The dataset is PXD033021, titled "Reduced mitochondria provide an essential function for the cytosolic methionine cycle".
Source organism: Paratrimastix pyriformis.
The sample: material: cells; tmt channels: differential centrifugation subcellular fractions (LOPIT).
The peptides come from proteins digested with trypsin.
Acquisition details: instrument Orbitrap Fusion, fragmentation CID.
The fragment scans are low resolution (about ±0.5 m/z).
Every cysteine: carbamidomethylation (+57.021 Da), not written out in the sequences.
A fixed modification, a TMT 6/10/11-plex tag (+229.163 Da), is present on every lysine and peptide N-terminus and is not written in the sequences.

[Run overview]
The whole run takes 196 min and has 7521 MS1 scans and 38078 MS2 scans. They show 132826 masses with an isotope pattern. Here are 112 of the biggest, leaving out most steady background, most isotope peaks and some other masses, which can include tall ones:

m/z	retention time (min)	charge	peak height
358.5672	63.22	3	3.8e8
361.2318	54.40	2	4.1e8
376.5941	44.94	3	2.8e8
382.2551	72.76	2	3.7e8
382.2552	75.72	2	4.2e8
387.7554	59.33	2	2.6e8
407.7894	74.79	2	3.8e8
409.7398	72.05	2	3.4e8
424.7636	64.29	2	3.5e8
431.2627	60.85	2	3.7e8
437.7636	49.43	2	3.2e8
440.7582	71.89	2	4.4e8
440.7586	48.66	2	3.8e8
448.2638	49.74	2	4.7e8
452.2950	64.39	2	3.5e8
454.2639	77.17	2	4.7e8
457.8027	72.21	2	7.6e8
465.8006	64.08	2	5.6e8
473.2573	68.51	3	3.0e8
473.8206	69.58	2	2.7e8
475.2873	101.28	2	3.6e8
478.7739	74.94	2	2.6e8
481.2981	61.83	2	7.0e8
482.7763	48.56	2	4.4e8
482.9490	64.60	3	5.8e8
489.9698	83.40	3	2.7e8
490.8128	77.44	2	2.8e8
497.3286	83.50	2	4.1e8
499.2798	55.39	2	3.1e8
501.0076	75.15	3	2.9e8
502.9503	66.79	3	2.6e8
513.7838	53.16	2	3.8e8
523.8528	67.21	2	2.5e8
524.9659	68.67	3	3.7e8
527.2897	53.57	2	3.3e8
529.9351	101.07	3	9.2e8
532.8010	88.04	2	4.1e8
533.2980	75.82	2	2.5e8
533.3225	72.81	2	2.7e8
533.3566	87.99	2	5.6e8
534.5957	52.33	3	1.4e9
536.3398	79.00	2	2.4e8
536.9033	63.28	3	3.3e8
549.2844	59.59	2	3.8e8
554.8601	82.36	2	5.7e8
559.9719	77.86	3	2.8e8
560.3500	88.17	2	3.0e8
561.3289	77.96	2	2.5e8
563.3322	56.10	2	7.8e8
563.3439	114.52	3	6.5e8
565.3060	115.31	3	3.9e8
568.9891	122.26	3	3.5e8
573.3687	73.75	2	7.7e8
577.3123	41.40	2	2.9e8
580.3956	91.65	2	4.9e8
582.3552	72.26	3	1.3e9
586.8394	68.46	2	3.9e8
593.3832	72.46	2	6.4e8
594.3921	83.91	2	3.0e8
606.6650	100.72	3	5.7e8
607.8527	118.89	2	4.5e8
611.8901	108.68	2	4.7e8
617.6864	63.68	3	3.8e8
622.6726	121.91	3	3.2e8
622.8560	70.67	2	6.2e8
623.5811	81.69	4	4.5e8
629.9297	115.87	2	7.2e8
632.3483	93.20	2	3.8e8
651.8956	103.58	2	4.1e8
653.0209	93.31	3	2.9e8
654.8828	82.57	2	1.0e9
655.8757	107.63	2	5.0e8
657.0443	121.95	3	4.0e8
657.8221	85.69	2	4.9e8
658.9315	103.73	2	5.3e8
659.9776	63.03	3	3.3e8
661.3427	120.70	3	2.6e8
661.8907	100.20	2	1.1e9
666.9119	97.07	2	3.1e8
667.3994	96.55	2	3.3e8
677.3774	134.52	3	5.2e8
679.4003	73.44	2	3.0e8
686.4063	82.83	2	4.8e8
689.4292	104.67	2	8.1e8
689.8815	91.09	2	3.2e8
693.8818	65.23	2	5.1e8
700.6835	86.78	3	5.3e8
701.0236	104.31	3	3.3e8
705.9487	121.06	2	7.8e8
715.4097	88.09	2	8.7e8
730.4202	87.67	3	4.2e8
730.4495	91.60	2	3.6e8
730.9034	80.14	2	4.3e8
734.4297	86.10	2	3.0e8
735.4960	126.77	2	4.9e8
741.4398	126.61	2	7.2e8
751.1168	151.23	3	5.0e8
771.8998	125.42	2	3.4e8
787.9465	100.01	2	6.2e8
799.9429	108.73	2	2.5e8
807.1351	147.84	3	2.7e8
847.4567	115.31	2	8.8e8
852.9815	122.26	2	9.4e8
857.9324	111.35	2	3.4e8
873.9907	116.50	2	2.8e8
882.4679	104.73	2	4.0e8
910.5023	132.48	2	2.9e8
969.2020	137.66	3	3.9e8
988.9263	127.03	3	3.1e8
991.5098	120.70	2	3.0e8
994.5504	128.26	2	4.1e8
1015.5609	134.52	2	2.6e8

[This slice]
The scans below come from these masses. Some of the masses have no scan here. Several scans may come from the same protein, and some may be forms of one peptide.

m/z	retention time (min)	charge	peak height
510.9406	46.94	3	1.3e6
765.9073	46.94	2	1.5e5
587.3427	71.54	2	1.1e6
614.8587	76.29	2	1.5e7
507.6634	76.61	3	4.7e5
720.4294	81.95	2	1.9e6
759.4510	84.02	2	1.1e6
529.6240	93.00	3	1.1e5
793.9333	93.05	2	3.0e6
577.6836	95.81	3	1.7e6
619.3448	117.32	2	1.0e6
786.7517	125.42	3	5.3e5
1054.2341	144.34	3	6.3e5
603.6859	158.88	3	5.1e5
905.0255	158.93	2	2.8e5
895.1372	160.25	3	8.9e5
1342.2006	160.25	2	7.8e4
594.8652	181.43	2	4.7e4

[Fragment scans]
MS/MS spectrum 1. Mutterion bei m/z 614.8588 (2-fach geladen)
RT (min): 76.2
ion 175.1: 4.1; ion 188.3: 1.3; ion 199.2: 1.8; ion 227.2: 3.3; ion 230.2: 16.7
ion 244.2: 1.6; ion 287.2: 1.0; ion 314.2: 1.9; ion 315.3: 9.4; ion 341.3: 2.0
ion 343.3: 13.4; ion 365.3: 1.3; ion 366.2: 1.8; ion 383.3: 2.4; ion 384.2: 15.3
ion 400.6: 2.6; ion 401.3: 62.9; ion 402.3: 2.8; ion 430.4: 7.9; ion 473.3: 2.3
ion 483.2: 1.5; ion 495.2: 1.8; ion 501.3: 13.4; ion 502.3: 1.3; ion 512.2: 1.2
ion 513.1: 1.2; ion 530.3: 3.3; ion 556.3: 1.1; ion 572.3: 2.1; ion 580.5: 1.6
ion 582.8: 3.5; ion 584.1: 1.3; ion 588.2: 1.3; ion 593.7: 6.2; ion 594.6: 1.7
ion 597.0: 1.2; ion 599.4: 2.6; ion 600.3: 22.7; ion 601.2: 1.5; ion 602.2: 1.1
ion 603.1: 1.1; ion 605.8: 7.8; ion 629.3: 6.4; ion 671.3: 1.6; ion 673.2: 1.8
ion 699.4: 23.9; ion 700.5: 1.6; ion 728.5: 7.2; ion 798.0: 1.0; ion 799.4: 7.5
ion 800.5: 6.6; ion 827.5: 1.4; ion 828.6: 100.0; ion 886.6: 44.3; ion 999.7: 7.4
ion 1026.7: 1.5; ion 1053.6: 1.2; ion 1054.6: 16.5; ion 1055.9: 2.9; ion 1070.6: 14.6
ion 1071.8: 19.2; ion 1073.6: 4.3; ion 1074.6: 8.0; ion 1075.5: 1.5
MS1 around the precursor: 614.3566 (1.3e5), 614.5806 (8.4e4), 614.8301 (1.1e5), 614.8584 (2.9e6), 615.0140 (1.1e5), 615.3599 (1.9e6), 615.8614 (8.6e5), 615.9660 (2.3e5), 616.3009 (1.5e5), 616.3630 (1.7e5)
Best candidate: ISAVVEPER
Probability: 0.99
Next best: none
From: Dipeptidyl aminopeptidase B (PAPYR_5203, A0ABQ8UI67)
What each peak is:
ion	m/z
y1	175.1
y3	401.3
y4	530.3
y5	629.3
y6	728.5
y7	799.4
y8	886.6
b1	343.3
b2	430.4
b3	501.3
b4	600.3
b5	699.4
b6	828.6
b8	1054.6
y3-H2O	383.3
y3-NH3	384.2
a1	315.3
a3	473.3
parent-H2O++	605.8
b3 isotope	502.3
b4 isotope	601.2
b5 isotope	700.5

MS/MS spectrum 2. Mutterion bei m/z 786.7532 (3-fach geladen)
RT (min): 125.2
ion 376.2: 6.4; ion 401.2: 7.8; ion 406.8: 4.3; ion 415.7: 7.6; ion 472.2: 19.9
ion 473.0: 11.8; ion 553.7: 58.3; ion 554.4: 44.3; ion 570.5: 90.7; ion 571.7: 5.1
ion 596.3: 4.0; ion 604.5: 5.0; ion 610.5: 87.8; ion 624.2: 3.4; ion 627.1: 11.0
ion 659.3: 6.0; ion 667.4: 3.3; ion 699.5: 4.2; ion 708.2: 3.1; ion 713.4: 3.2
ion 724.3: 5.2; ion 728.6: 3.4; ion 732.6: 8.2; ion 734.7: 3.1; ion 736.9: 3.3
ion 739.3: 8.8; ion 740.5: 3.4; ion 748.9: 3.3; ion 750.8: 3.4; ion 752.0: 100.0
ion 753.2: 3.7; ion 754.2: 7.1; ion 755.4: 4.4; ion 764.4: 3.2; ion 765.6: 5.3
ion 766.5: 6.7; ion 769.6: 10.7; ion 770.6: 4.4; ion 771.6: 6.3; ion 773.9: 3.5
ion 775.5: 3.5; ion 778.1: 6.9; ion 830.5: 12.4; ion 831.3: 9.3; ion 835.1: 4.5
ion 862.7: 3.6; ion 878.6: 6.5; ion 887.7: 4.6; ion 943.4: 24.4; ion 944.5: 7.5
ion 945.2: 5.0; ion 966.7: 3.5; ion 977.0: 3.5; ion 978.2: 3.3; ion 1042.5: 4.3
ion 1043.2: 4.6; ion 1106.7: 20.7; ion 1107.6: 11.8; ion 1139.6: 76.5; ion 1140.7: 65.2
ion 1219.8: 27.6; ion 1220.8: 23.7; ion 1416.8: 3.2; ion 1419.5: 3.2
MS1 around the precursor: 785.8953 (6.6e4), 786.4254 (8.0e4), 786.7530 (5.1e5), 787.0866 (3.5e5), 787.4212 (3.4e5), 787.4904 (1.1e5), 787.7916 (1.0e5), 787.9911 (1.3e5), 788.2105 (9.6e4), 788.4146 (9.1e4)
Best candidate: LEGTTVLYIPPENVSDPER
Probability: 0.90
Next best: none
From: Dynein heavy chain 2 (PAPYR_7518, A0ABQ8UCZ1)
What each peak is:
ion	m/z
y3	401.2
y9	1042.5
y10	1139.6
y10++	570.5
y11++	627.1
b6	830.5
b8	1106.7
b9	1219.8
b9++	610.5
b14++	878.6
b5-H2O	713.4
b2 or b7++	472.2
b8 isotope	1107.6
y10 isotope	1140.7
b9 isotope	1220.8

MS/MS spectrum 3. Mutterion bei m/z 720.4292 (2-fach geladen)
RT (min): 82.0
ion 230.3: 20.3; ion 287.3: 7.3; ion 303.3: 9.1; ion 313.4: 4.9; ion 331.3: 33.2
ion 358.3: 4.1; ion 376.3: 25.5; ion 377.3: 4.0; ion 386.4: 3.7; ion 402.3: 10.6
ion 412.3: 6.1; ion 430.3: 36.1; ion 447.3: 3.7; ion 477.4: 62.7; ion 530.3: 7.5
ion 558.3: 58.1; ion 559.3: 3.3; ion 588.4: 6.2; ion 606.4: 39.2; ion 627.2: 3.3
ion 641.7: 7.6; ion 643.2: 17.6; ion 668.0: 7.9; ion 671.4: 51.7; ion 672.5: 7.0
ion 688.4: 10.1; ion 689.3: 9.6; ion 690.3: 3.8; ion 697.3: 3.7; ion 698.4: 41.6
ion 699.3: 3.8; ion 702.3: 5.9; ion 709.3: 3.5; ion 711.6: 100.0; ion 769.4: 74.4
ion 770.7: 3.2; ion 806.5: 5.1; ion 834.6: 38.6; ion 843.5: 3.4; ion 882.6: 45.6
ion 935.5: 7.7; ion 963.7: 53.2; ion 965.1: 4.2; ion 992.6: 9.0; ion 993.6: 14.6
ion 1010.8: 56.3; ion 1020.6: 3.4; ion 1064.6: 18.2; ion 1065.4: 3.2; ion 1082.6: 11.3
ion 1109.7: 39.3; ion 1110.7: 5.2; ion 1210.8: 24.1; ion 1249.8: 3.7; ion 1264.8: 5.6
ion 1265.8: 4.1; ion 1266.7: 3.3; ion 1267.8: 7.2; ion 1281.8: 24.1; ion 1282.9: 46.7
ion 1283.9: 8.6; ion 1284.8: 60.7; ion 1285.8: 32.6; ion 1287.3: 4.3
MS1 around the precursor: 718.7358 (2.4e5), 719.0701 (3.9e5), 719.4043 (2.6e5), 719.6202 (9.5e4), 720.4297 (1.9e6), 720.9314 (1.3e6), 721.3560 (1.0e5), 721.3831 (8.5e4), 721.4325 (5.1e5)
Best candidate: TVQLYETK
Probability: 0.99
Next best: none
From: Dynein heavy chain 2 (PAPYR_7518, A0ABQ8UCZ1)
What each peak is:
ion	m/z
y1	376.3
y2	477.4
y3	606.4
y4	769.4
y5	882.6
y6	1010.8
y7	1109.7
b1	331.3
b2	430.3
b3	558.3
b4	671.4
b5	834.6
b6	963.7
b7	1064.6
y1-H2O	358.3
y3-H2O	588.4
y6-H2O	992.6
y6-NH3	993.6
b2-H2O	412.3
a1	303.3
a2	402.3
a5	806.5
a6	935.5
parent-H2O++	711.6
y1 isotope	377.3
b3 isotope	559.3
b4 isotope	672.5
b7 isotope	1065.4
y7 isotope	1110.7

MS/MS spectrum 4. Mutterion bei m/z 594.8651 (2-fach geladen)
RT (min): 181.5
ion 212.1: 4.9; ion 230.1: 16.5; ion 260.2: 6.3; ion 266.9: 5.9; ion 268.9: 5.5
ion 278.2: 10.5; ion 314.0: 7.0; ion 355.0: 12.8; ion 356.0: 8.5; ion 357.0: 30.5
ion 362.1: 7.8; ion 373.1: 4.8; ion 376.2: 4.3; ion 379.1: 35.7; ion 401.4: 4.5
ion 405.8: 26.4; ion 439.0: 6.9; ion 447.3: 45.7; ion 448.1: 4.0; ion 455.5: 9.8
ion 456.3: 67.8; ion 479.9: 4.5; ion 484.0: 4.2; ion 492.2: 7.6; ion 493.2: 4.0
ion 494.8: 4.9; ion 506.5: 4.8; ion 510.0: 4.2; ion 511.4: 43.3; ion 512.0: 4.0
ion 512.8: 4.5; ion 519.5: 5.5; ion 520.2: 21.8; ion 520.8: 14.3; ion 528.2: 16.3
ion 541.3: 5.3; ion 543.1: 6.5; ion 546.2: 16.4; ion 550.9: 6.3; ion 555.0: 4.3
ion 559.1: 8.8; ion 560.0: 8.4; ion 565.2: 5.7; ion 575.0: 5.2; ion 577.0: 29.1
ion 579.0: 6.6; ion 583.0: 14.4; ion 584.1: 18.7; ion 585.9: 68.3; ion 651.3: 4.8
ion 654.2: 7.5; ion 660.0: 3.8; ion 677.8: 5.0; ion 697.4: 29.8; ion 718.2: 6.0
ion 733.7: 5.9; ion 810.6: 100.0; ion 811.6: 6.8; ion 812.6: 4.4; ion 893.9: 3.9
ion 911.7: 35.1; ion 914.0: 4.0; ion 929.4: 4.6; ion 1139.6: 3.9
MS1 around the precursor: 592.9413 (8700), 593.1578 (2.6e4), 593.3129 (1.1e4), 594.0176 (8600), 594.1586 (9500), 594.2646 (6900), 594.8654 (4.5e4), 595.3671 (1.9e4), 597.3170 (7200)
Best candidate: LLQLLTQM
Probability: 0.95
Next best: none
From: Dynein heavy chain 2 (PAPYR_7518, A0ABQ8UCZ1)
What each peak is:
ion	m/z
y2	278.2
y3	379.1
y4	492.2
b2	456.3
b3	584.1
b4	697.4
b5	810.6
b6	911.7
y2-H2O	260.2
y3-NH3	362.1
parent-H2O++	585.9
b5 isotope	811.6

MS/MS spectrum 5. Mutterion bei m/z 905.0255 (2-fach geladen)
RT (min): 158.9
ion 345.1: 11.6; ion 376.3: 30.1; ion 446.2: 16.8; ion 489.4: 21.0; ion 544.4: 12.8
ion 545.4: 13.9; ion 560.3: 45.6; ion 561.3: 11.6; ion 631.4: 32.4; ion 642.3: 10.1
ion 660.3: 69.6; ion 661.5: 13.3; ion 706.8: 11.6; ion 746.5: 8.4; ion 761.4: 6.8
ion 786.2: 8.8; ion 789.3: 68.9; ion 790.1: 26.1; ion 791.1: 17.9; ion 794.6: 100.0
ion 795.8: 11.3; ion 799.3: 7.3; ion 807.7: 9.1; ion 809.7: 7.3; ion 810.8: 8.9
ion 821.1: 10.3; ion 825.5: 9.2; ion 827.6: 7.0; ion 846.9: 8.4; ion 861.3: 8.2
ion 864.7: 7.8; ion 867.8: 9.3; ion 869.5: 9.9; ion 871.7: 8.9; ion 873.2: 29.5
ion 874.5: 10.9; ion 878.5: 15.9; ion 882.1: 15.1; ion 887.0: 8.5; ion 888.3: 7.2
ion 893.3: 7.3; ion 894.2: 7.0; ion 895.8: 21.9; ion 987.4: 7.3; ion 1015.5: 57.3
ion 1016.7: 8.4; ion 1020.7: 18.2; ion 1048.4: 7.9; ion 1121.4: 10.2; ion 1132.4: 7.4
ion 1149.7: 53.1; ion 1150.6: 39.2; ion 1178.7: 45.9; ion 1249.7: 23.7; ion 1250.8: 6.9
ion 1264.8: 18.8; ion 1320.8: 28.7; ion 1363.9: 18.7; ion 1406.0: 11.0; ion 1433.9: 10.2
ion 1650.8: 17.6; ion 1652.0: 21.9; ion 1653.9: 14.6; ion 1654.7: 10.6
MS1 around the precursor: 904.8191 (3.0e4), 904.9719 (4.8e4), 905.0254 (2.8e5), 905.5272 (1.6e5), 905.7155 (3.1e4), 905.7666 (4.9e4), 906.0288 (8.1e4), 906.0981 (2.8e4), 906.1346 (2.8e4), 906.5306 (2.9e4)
Best candidate: DTVDELIYAALK
Probability: 0.99
Next best: none
From: Dynein heavy chain 2 (PAPYR_7518, A0ABQ8UCZ1)
What each peak is:
ion	m/z
y1	376.3
y2	489.4
y3	560.3
y4	631.4
y5	794.6
y7	1020.7
y8	1149.7
y9	1264.8
y10	1363.9
b1	345.1
b2	446.2
b3	545.4
b4	660.3
b5	789.3
b7	1015.5
b8	1178.7
b9	1249.7
b10	1320.8
b11	1433.9
b4-H2O	642.3
a5	761.4
a6	874.5
parent-H2O++	895.8
y3 isotope	561.3
b4 isotope	661.5
b5 isotope	790.1
b7 isotope	1016.7
y8 isotope	1150.6
b9 isotope	1250.8

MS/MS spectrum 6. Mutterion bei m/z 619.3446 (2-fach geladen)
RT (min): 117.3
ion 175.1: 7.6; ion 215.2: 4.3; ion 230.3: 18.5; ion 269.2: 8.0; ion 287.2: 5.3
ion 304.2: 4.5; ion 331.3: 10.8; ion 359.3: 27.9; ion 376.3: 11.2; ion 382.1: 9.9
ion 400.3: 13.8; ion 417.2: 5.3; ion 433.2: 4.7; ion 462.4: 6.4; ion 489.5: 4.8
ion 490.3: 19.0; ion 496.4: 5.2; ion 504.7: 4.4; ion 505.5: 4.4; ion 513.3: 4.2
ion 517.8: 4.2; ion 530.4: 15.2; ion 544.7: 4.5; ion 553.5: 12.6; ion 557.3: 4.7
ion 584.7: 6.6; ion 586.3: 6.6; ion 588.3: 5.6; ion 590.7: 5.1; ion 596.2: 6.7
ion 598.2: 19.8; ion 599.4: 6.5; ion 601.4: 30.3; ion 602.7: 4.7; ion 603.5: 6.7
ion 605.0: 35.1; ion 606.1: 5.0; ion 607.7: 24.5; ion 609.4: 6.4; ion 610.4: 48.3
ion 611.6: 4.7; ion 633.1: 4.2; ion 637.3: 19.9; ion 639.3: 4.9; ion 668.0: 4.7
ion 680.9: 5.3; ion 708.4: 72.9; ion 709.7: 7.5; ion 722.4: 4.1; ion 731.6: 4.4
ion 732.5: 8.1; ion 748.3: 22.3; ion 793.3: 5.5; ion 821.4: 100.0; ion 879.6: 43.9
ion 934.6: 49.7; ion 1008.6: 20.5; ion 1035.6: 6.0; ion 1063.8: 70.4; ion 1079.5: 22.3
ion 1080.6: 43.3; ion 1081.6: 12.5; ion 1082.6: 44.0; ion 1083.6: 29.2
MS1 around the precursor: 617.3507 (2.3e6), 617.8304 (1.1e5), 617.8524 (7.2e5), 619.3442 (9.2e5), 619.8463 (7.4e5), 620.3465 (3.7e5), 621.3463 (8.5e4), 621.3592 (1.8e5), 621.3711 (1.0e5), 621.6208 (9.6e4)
Best candidate: EMFAILER
Probability: 0.99
Next best: none
From: Dynein heavy chain 2 (PAPYR_7518, A0ABQ8UCZ1)
What each peak is:
ion	m/z
y1	175.1
y2	304.2
y3	417.2
y4	530.4
y5	601.4
y7	879.6
b1	359.3
b2	490.3
b3	637.3
b4	708.4
b5	821.4
b6	934.6
b7	1063.8
y2-NH3	287.2
y3-NH3	400.3
y4-NH3	513.3
y6-NH3	731.6
a1	331.3
a2	462.4
a3	609.4
a7	1035.6
parent-H2O++	610.4

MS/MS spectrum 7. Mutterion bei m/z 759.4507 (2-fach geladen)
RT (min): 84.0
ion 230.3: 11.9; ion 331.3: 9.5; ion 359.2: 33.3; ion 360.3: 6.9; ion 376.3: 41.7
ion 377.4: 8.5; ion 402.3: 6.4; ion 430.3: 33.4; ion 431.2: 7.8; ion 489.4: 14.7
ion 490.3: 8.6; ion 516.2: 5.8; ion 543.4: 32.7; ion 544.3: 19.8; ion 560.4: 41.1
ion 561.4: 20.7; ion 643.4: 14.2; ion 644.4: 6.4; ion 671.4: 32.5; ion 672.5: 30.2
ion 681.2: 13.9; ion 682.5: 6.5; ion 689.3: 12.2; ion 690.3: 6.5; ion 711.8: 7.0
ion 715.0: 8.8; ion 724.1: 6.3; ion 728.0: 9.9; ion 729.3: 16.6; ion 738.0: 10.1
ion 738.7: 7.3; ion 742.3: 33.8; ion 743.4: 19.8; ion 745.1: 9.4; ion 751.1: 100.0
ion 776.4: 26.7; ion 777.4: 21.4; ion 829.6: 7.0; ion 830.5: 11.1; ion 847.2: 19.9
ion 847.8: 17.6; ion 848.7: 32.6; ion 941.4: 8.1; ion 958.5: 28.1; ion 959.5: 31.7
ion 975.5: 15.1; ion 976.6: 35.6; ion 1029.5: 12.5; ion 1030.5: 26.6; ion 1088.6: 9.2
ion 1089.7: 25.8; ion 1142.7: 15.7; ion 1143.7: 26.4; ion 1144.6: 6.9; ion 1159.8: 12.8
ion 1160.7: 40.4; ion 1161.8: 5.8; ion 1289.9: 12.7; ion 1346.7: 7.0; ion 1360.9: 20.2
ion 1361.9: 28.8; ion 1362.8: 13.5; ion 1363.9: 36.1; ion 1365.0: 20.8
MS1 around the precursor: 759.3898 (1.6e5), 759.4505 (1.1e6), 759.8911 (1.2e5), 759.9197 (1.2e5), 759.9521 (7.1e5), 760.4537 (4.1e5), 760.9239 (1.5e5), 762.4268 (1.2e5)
Best candidate: EALQASEALK
Probability: 0.99
Next best: none
From: Dynein heavy chain 2 (PAPYR_7518, A0ABQ8UCZ1)
What each peak is:
ion	m/z
y1	376.3
y2	489.4
y3	560.4
y4	689.3
y5	776.4
y7	975.5
y8	1088.6
y9	1159.8
b1	359.2
b2	430.3
b3	543.4
b4	671.4
b5	742.3
b7	958.5
b8	1029.5
b9	1142.7
y6-NH3	830.5
b7-NH3	941.4
a1	331.3
a2	402.3
a4	643.4
b1 isotope	360.3
y1 isotope	377.4
b2 isotope	431.2
y4 isotope	690.3
b5 isotope	743.4

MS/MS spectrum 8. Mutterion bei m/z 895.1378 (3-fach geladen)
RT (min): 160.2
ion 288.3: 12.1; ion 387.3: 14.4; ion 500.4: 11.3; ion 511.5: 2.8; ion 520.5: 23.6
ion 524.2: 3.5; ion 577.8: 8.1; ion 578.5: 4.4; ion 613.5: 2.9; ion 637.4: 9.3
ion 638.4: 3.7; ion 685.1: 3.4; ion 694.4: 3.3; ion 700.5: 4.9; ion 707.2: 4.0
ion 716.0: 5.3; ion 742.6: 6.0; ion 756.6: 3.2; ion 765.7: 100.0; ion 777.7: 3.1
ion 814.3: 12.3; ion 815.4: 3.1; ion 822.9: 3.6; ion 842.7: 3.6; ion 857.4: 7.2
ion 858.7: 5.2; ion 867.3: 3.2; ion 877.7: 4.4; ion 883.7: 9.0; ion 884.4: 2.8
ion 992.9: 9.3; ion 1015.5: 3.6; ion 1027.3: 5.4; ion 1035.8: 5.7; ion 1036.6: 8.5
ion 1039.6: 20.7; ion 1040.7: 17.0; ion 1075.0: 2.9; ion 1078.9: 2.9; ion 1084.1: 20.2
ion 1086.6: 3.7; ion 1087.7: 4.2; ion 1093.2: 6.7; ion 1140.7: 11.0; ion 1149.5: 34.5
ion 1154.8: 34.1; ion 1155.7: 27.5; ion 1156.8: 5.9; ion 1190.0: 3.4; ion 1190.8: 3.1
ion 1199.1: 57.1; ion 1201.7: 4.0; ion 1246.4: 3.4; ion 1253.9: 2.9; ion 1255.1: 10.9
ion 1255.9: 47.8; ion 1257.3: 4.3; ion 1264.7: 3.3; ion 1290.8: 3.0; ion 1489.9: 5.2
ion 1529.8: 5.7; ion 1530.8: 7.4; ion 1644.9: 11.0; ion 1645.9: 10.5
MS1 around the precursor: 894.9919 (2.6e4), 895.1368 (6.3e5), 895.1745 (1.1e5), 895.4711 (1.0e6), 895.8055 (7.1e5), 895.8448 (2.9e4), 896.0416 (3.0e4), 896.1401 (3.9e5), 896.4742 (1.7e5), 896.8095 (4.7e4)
Best candidate: FFLGYGTADDNVDPQNSLLVIR
Probability: 0.99
Next best: none
From: Dipeptidyl aminopeptidase B (PAPYR_5203, A0ABQ8UI67)
What each peak is:
ion	m/z
y2	288.3
y3	387.3
y4	500.4
y5	613.5
y6	700.5
y9	1039.6
y9++	520.5
y10	1154.8
y10++	577.8
y11	1253.9
b2	524.2
b3	637.4
b4	694.4
b5	857.4
b7	1015.5
b8	1086.6
b9	1201.7
b11++	716.0
b12	1529.8
b12++	765.7
b13	1644.9
b13++	822.9
b16++	992.9
b19++	1149.5
b21++	1255.1
b12-H2O++	756.6
b21-H2O++	1246.4
b13-H2O++ or y7	814.3
b3 isotope	638.4
y9 isotope	1040.7
y10 isotope	1155.7
b13 isotope	1645.9

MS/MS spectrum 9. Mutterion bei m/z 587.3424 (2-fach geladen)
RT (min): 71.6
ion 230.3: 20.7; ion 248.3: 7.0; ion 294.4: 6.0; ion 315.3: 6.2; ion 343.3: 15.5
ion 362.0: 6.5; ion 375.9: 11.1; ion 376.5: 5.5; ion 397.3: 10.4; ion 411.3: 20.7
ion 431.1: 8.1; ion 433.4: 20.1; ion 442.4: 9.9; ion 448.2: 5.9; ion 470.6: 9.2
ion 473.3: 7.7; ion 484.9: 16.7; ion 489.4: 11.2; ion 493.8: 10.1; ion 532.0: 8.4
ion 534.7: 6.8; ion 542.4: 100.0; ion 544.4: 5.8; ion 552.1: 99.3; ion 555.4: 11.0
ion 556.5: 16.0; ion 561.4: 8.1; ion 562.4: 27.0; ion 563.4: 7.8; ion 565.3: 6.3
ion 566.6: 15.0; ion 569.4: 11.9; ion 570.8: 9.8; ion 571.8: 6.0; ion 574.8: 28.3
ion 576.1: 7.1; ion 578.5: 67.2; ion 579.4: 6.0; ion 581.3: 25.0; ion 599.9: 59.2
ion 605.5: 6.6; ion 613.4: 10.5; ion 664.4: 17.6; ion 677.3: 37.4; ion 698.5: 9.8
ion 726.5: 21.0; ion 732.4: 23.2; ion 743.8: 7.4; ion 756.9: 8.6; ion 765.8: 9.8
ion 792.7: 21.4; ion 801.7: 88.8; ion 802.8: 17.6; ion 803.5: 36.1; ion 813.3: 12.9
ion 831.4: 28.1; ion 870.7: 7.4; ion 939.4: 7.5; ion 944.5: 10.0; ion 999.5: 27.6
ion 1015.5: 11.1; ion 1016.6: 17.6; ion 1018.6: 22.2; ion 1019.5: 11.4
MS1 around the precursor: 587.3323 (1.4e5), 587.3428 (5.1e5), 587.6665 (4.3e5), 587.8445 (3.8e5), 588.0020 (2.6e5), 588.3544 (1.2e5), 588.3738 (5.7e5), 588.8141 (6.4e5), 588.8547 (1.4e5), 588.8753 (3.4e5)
Best candidate: LVNGLSGER
Probability: 0.95
Next best: none
From: Dynein heavy chain 2 (PAPYR_7518, A0ABQ8UCZ1)
What each peak is:
ion	m/z
y4	448.2
y5	561.4
y7	732.4
y8	831.4
b1	343.3
b2	442.4
b3	556.5
b4	613.4
b5	726.5
b7	870.7
b8	999.5
y5-NH3	544.4
a1	315.3
a5	698.5
parent-H2O++	578.5

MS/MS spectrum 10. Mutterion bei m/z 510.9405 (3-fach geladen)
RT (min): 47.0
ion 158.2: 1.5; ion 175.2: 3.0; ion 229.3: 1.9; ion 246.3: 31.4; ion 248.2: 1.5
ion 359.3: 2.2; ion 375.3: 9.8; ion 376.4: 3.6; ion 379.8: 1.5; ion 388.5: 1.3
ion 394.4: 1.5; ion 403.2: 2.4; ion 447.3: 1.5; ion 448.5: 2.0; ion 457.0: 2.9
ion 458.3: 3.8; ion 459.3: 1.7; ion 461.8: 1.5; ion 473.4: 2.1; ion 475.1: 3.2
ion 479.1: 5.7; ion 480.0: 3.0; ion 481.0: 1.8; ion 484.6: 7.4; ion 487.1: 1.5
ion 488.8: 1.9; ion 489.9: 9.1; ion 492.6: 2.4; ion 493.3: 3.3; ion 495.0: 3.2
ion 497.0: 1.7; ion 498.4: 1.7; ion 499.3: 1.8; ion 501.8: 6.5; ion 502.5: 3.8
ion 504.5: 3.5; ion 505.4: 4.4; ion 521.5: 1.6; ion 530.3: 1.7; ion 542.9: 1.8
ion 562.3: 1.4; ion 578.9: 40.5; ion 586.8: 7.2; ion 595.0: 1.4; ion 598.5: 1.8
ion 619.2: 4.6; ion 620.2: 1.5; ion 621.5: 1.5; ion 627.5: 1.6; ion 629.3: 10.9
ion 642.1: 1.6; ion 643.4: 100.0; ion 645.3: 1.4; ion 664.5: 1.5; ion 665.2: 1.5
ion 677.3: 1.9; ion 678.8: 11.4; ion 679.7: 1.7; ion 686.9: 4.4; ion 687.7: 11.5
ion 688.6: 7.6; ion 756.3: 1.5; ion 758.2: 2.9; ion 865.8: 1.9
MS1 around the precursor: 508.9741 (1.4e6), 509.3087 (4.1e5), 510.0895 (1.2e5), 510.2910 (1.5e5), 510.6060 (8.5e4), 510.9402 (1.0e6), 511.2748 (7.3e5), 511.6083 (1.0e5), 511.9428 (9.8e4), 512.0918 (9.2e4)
Best candidate: EVQGLREDEAR
Probability: 0.99
Next best: none
From: Dynein heavy chain 2 (PAPYR_7518, A0ABQ8UCZ1)
What each peak is:
ion	m/z
y1	175.2
y2	246.3
y3	375.3
y5	619.2
y10++	586.8
b1	359.3
b2	458.3
b6++	457.0
b8++	578.9
b10++	678.8
b4 or b9++	643.4
y5 isotope	620.2

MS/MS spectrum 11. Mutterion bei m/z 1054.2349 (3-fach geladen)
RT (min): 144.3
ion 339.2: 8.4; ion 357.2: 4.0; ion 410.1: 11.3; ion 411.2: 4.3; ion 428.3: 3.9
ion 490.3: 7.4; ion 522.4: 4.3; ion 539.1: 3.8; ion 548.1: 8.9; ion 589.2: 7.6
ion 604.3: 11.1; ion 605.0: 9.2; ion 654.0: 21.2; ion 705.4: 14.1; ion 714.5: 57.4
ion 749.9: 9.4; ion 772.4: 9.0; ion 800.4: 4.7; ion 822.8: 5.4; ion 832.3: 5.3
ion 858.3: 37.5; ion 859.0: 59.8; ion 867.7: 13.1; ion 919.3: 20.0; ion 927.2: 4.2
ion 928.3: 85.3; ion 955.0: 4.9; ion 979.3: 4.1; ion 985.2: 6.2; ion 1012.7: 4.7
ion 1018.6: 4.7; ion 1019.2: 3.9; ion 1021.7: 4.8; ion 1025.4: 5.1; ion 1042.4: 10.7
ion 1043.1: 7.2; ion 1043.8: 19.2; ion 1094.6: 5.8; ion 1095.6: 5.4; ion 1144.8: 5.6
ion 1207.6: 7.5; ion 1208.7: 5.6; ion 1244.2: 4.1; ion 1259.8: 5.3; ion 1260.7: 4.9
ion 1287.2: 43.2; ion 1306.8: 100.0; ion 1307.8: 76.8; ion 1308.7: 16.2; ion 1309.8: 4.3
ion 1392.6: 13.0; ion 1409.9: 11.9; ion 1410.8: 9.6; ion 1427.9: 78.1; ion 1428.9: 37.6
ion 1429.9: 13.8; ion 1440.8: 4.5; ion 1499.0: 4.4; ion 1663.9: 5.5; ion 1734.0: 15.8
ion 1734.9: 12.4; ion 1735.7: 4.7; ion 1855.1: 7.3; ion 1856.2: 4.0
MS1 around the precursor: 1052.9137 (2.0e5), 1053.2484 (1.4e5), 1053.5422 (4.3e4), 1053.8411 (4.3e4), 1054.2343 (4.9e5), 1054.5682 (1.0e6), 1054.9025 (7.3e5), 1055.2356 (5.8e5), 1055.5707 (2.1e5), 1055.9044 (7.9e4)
Best candidate: FIM[+15.9949]DNLDLVPSATAPADTPKPLSTTA
Probability: 0.99
Next best: none
From: Dipeptidyl aminopeptidase B (PAPYR_5203, A0ABQ8UI67)
What each peak is:
ion	m/z
y6	589.2
y8	1043.8
y8++	522.4
y9	1144.8
y10	1259.8
y12	1427.9
y12++	714.5
y13	1499.0
y13++	749.9
y14++	800.4
y17	1855.1
y17++	928.3
b2	490.3
b7	1094.6
b7++	548.1
b8	1207.6
b9	1306.8
b9++	654.0
b13++	832.3
b14	1734.0
b14++	867.7
y12-H2O	1409.9
y17-H2O++	919.3
b8 isotope	1208.7
y10 isotope	1260.7
b9 isotope	1307.8
y12-H2O isotope	1410.8
y12 isotope	1428.9
b14 isotope	1734.9
y17 isotope	1856.2

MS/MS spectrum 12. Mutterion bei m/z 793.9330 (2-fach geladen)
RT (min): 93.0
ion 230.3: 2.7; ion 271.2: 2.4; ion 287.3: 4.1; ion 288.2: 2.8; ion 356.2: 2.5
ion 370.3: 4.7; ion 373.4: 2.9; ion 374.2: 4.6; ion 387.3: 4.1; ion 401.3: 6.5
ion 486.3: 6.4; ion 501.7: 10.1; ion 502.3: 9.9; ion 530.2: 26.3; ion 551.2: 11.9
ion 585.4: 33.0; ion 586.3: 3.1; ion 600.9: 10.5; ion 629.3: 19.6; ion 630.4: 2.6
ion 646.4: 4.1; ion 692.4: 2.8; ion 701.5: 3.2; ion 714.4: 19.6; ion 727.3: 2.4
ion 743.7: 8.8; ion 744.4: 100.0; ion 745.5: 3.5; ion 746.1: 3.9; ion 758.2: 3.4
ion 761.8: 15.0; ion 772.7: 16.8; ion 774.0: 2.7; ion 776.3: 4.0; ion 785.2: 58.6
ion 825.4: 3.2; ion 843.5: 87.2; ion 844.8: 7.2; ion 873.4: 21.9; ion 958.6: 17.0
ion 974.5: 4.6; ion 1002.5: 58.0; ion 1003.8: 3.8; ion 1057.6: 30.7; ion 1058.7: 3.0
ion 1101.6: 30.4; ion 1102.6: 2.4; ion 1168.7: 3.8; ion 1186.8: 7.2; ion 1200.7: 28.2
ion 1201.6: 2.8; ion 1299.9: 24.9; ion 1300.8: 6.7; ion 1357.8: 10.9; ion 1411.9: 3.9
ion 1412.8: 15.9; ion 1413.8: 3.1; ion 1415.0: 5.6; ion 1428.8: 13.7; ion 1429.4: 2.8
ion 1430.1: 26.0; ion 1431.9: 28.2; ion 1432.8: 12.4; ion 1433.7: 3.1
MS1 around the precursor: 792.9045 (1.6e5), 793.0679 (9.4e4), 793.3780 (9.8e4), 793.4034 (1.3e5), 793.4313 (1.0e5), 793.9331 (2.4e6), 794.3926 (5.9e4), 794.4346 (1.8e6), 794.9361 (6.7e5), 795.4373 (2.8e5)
Best candidate: GNEVDEEVVVLR
Probability: 0.99
Next best: none
From: Dynein heavy chain 2 (PAPYR_7518, A0ABQ8UCZ1)
What each peak is:
ion	m/z
y2	288.2
y3	387.3
y4	486.3
y5	585.4
y6	714.4
y7	843.5
y8	958.6
y9	1057.6
b1	287.3
b2	401.3
b3	530.2
b4	629.3
b5	744.4
b6	873.4
b7	1002.5
b8	1101.6
b9	1200.7
b10	1299.9
b11	1412.8
y2-NH3	271.2
y3-NH3	370.3
y7-H2O	825.4
y10-H2O	1168.7
b5-NH3	727.3
a2	373.4
a3	502.3
a7	974.5
parent-H2O++	785.2
y5 isotope	586.3
b4 isotope	630.4
b5 isotope	745.5
y9 isotope	1058.7
b8 isotope	1102.6
b9 isotope	1201.6
b11 isotope	1413.8

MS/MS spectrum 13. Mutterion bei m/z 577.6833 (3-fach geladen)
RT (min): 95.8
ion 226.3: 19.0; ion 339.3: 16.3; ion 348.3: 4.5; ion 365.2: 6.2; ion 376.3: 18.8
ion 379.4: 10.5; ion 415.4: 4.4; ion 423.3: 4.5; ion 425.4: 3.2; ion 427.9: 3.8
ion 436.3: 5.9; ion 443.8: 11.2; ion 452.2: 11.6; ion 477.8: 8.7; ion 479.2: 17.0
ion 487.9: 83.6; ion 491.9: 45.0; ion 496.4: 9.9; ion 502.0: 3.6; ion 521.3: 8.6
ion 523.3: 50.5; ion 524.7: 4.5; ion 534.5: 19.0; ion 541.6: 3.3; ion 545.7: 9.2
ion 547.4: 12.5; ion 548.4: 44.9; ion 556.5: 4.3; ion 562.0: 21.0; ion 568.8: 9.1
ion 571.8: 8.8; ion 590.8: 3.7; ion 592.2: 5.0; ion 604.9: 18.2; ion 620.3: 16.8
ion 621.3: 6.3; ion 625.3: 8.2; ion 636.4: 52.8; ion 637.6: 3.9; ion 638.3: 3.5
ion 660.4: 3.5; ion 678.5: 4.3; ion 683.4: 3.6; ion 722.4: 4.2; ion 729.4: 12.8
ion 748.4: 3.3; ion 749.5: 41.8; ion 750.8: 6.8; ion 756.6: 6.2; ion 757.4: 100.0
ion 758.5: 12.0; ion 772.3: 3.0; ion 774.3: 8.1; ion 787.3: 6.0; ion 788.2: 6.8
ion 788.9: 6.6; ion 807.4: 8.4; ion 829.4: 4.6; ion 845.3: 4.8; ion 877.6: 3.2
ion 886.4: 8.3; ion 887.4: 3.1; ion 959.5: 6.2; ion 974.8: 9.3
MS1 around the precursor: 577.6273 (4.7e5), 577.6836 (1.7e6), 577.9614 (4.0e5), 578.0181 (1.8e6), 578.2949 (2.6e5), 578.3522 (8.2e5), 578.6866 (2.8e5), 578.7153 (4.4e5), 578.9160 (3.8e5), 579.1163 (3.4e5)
Best candidate: YQVHPQILFK
Probability: 0.99
Next best: none
From: Dynein heavy chain 2 (PAPYR_7518, A0ABQ8UCZ1)
What each peak is:
ion	m/z
y1	376.3
y2	523.3
y3	636.4
y4	749.5
y5	877.6
y6++	487.9
y7++	556.5
b2	521.3
b3	620.3
b4	757.4
b4++	379.4
b5++	427.9
b6++	491.9
b7++	548.4
b8++	604.9
b9++	678.5
a1	365.2
a4	729.4
parent-H2O+++	571.8
b3 isotope	621.3
y3 isotope	637.6
b4 isotope	758.5

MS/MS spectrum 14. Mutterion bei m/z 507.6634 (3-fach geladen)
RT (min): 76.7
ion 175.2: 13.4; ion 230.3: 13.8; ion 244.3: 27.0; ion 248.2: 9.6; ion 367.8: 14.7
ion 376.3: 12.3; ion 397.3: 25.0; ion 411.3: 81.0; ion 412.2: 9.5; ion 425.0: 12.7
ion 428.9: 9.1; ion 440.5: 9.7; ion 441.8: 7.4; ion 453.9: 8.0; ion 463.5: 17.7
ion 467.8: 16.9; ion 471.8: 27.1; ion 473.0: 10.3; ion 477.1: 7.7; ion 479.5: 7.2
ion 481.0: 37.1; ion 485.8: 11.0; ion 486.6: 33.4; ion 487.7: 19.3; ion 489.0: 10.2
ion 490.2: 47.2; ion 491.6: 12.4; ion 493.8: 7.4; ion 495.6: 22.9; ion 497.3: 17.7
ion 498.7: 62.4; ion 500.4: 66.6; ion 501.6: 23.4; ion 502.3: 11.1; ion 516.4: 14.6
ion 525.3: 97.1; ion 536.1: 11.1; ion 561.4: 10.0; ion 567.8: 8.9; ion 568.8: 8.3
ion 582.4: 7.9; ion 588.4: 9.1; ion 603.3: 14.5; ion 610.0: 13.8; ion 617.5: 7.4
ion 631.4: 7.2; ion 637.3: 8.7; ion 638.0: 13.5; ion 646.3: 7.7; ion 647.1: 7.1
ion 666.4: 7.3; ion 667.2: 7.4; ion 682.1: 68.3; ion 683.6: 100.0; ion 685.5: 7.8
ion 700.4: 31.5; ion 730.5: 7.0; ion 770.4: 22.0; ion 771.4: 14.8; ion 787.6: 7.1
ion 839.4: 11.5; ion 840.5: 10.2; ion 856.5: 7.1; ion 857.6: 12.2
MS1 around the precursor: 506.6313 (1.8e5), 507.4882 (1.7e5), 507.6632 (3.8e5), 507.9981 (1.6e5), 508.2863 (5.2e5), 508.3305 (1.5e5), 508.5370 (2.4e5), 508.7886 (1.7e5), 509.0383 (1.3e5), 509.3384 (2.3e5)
Best candidate: KFSPLGGK
Probability: 0.85
Next best: none
From: Dynein heavy chain 2 (PAPYR_7518, A0ABQ8UCZ1)
What each peak is:
ion	m/z
y1	376.3
y3	490.2
y4	603.3
y5	700.4
y6	787.6
y7++	467.8
b2++	367.8
b3++	411.3
b5++	516.4

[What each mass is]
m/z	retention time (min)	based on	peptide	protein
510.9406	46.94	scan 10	EVQGLREDEAR	Dynein heavy chain 2 (A0ABQ8UCZ1)
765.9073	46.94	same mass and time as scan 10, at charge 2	EVQGLREDEAR	Dynein heavy chain 2 (A0ABQ8UCZ1)
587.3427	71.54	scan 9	LVNGLSGER	Dynein heavy chain 2 (A0ABQ8UCZ1)
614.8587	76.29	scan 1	ISAVVEPER	Dipeptidyl aminopeptidase B (A0ABQ8UI67)
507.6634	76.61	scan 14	KFSPLGGK	Dynein heavy chain 2 (A0ABQ8UCZ1)
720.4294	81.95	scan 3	TVQLYETK	Dynein heavy chain 2 (A0ABQ8UCZ1)
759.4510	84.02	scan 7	EALQASEALK	Dynein heavy chain 2 (A0ABQ8UCZ1)
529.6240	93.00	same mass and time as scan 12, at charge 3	GNEVDEEVVVLR	Dynein heavy chain 2 (A0ABQ8UCZ1)
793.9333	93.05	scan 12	GNEVDEEVVVLR	Dynein heavy chain 2 (A0ABQ8UCZ1)
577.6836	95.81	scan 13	YQVHPQILFK	Dynein heavy chain 2 (A0ABQ8UCZ1)
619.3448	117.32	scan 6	EMFAILER	Dynein heavy chain 2 (A0ABQ8UCZ1)
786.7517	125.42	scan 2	LEGTTVLYIPPENVSDPER	Dynein heavy chain 2 (A0ABQ8UCZ1)
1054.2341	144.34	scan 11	FIM[+15.9949]DNLDLVPSATAPADTPKPLSTTA	Dipeptidyl aminopeptidase B (A0ABQ8UI67)
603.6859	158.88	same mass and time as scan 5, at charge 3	DTVDELIYAALK	Dynein heavy chain 2 (A0ABQ8UCZ1)
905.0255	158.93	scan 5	DTVDELIYAALK	Dynein heavy chain 2 (A0ABQ8UCZ1)
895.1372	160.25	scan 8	FFLGYGTADDNVDPQNSLLVIR	Dipeptidyl aminopeptidase B (A0ABQ8UI67)
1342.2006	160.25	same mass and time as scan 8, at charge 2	FFLGYGTADDNVDPQNSLLVIR	Dipeptidyl aminopeptidase B (A0ABQ8UI67)
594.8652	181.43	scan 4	LLQLLTQM	Dynein heavy chain 2 (A0ABQ8UCZ1)

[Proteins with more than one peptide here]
- Scans 1, 8 and 11: 3 peptides of Dipeptidyl aminopeptidase B (PAPYR_5203, A0ABQ8UI67). These scans cover residues 715-723, 733-754 and 792-817 of its 817 residues.
- Scans 2, 3, 4, 5, 6, 7, 9, 10, 12, 13 and 14: 11 peptides of Dynein heavy chain 2 (PAPYR_7518, A0ABQ8UCZ1). These scans cover residues 74-92, 933-944, 1358-1365, 1455-1465, 1996-2003, 2332-2343, 2426-2443, 2841-2848, 3638-3647 and 3663-3671 of its 3823 residues.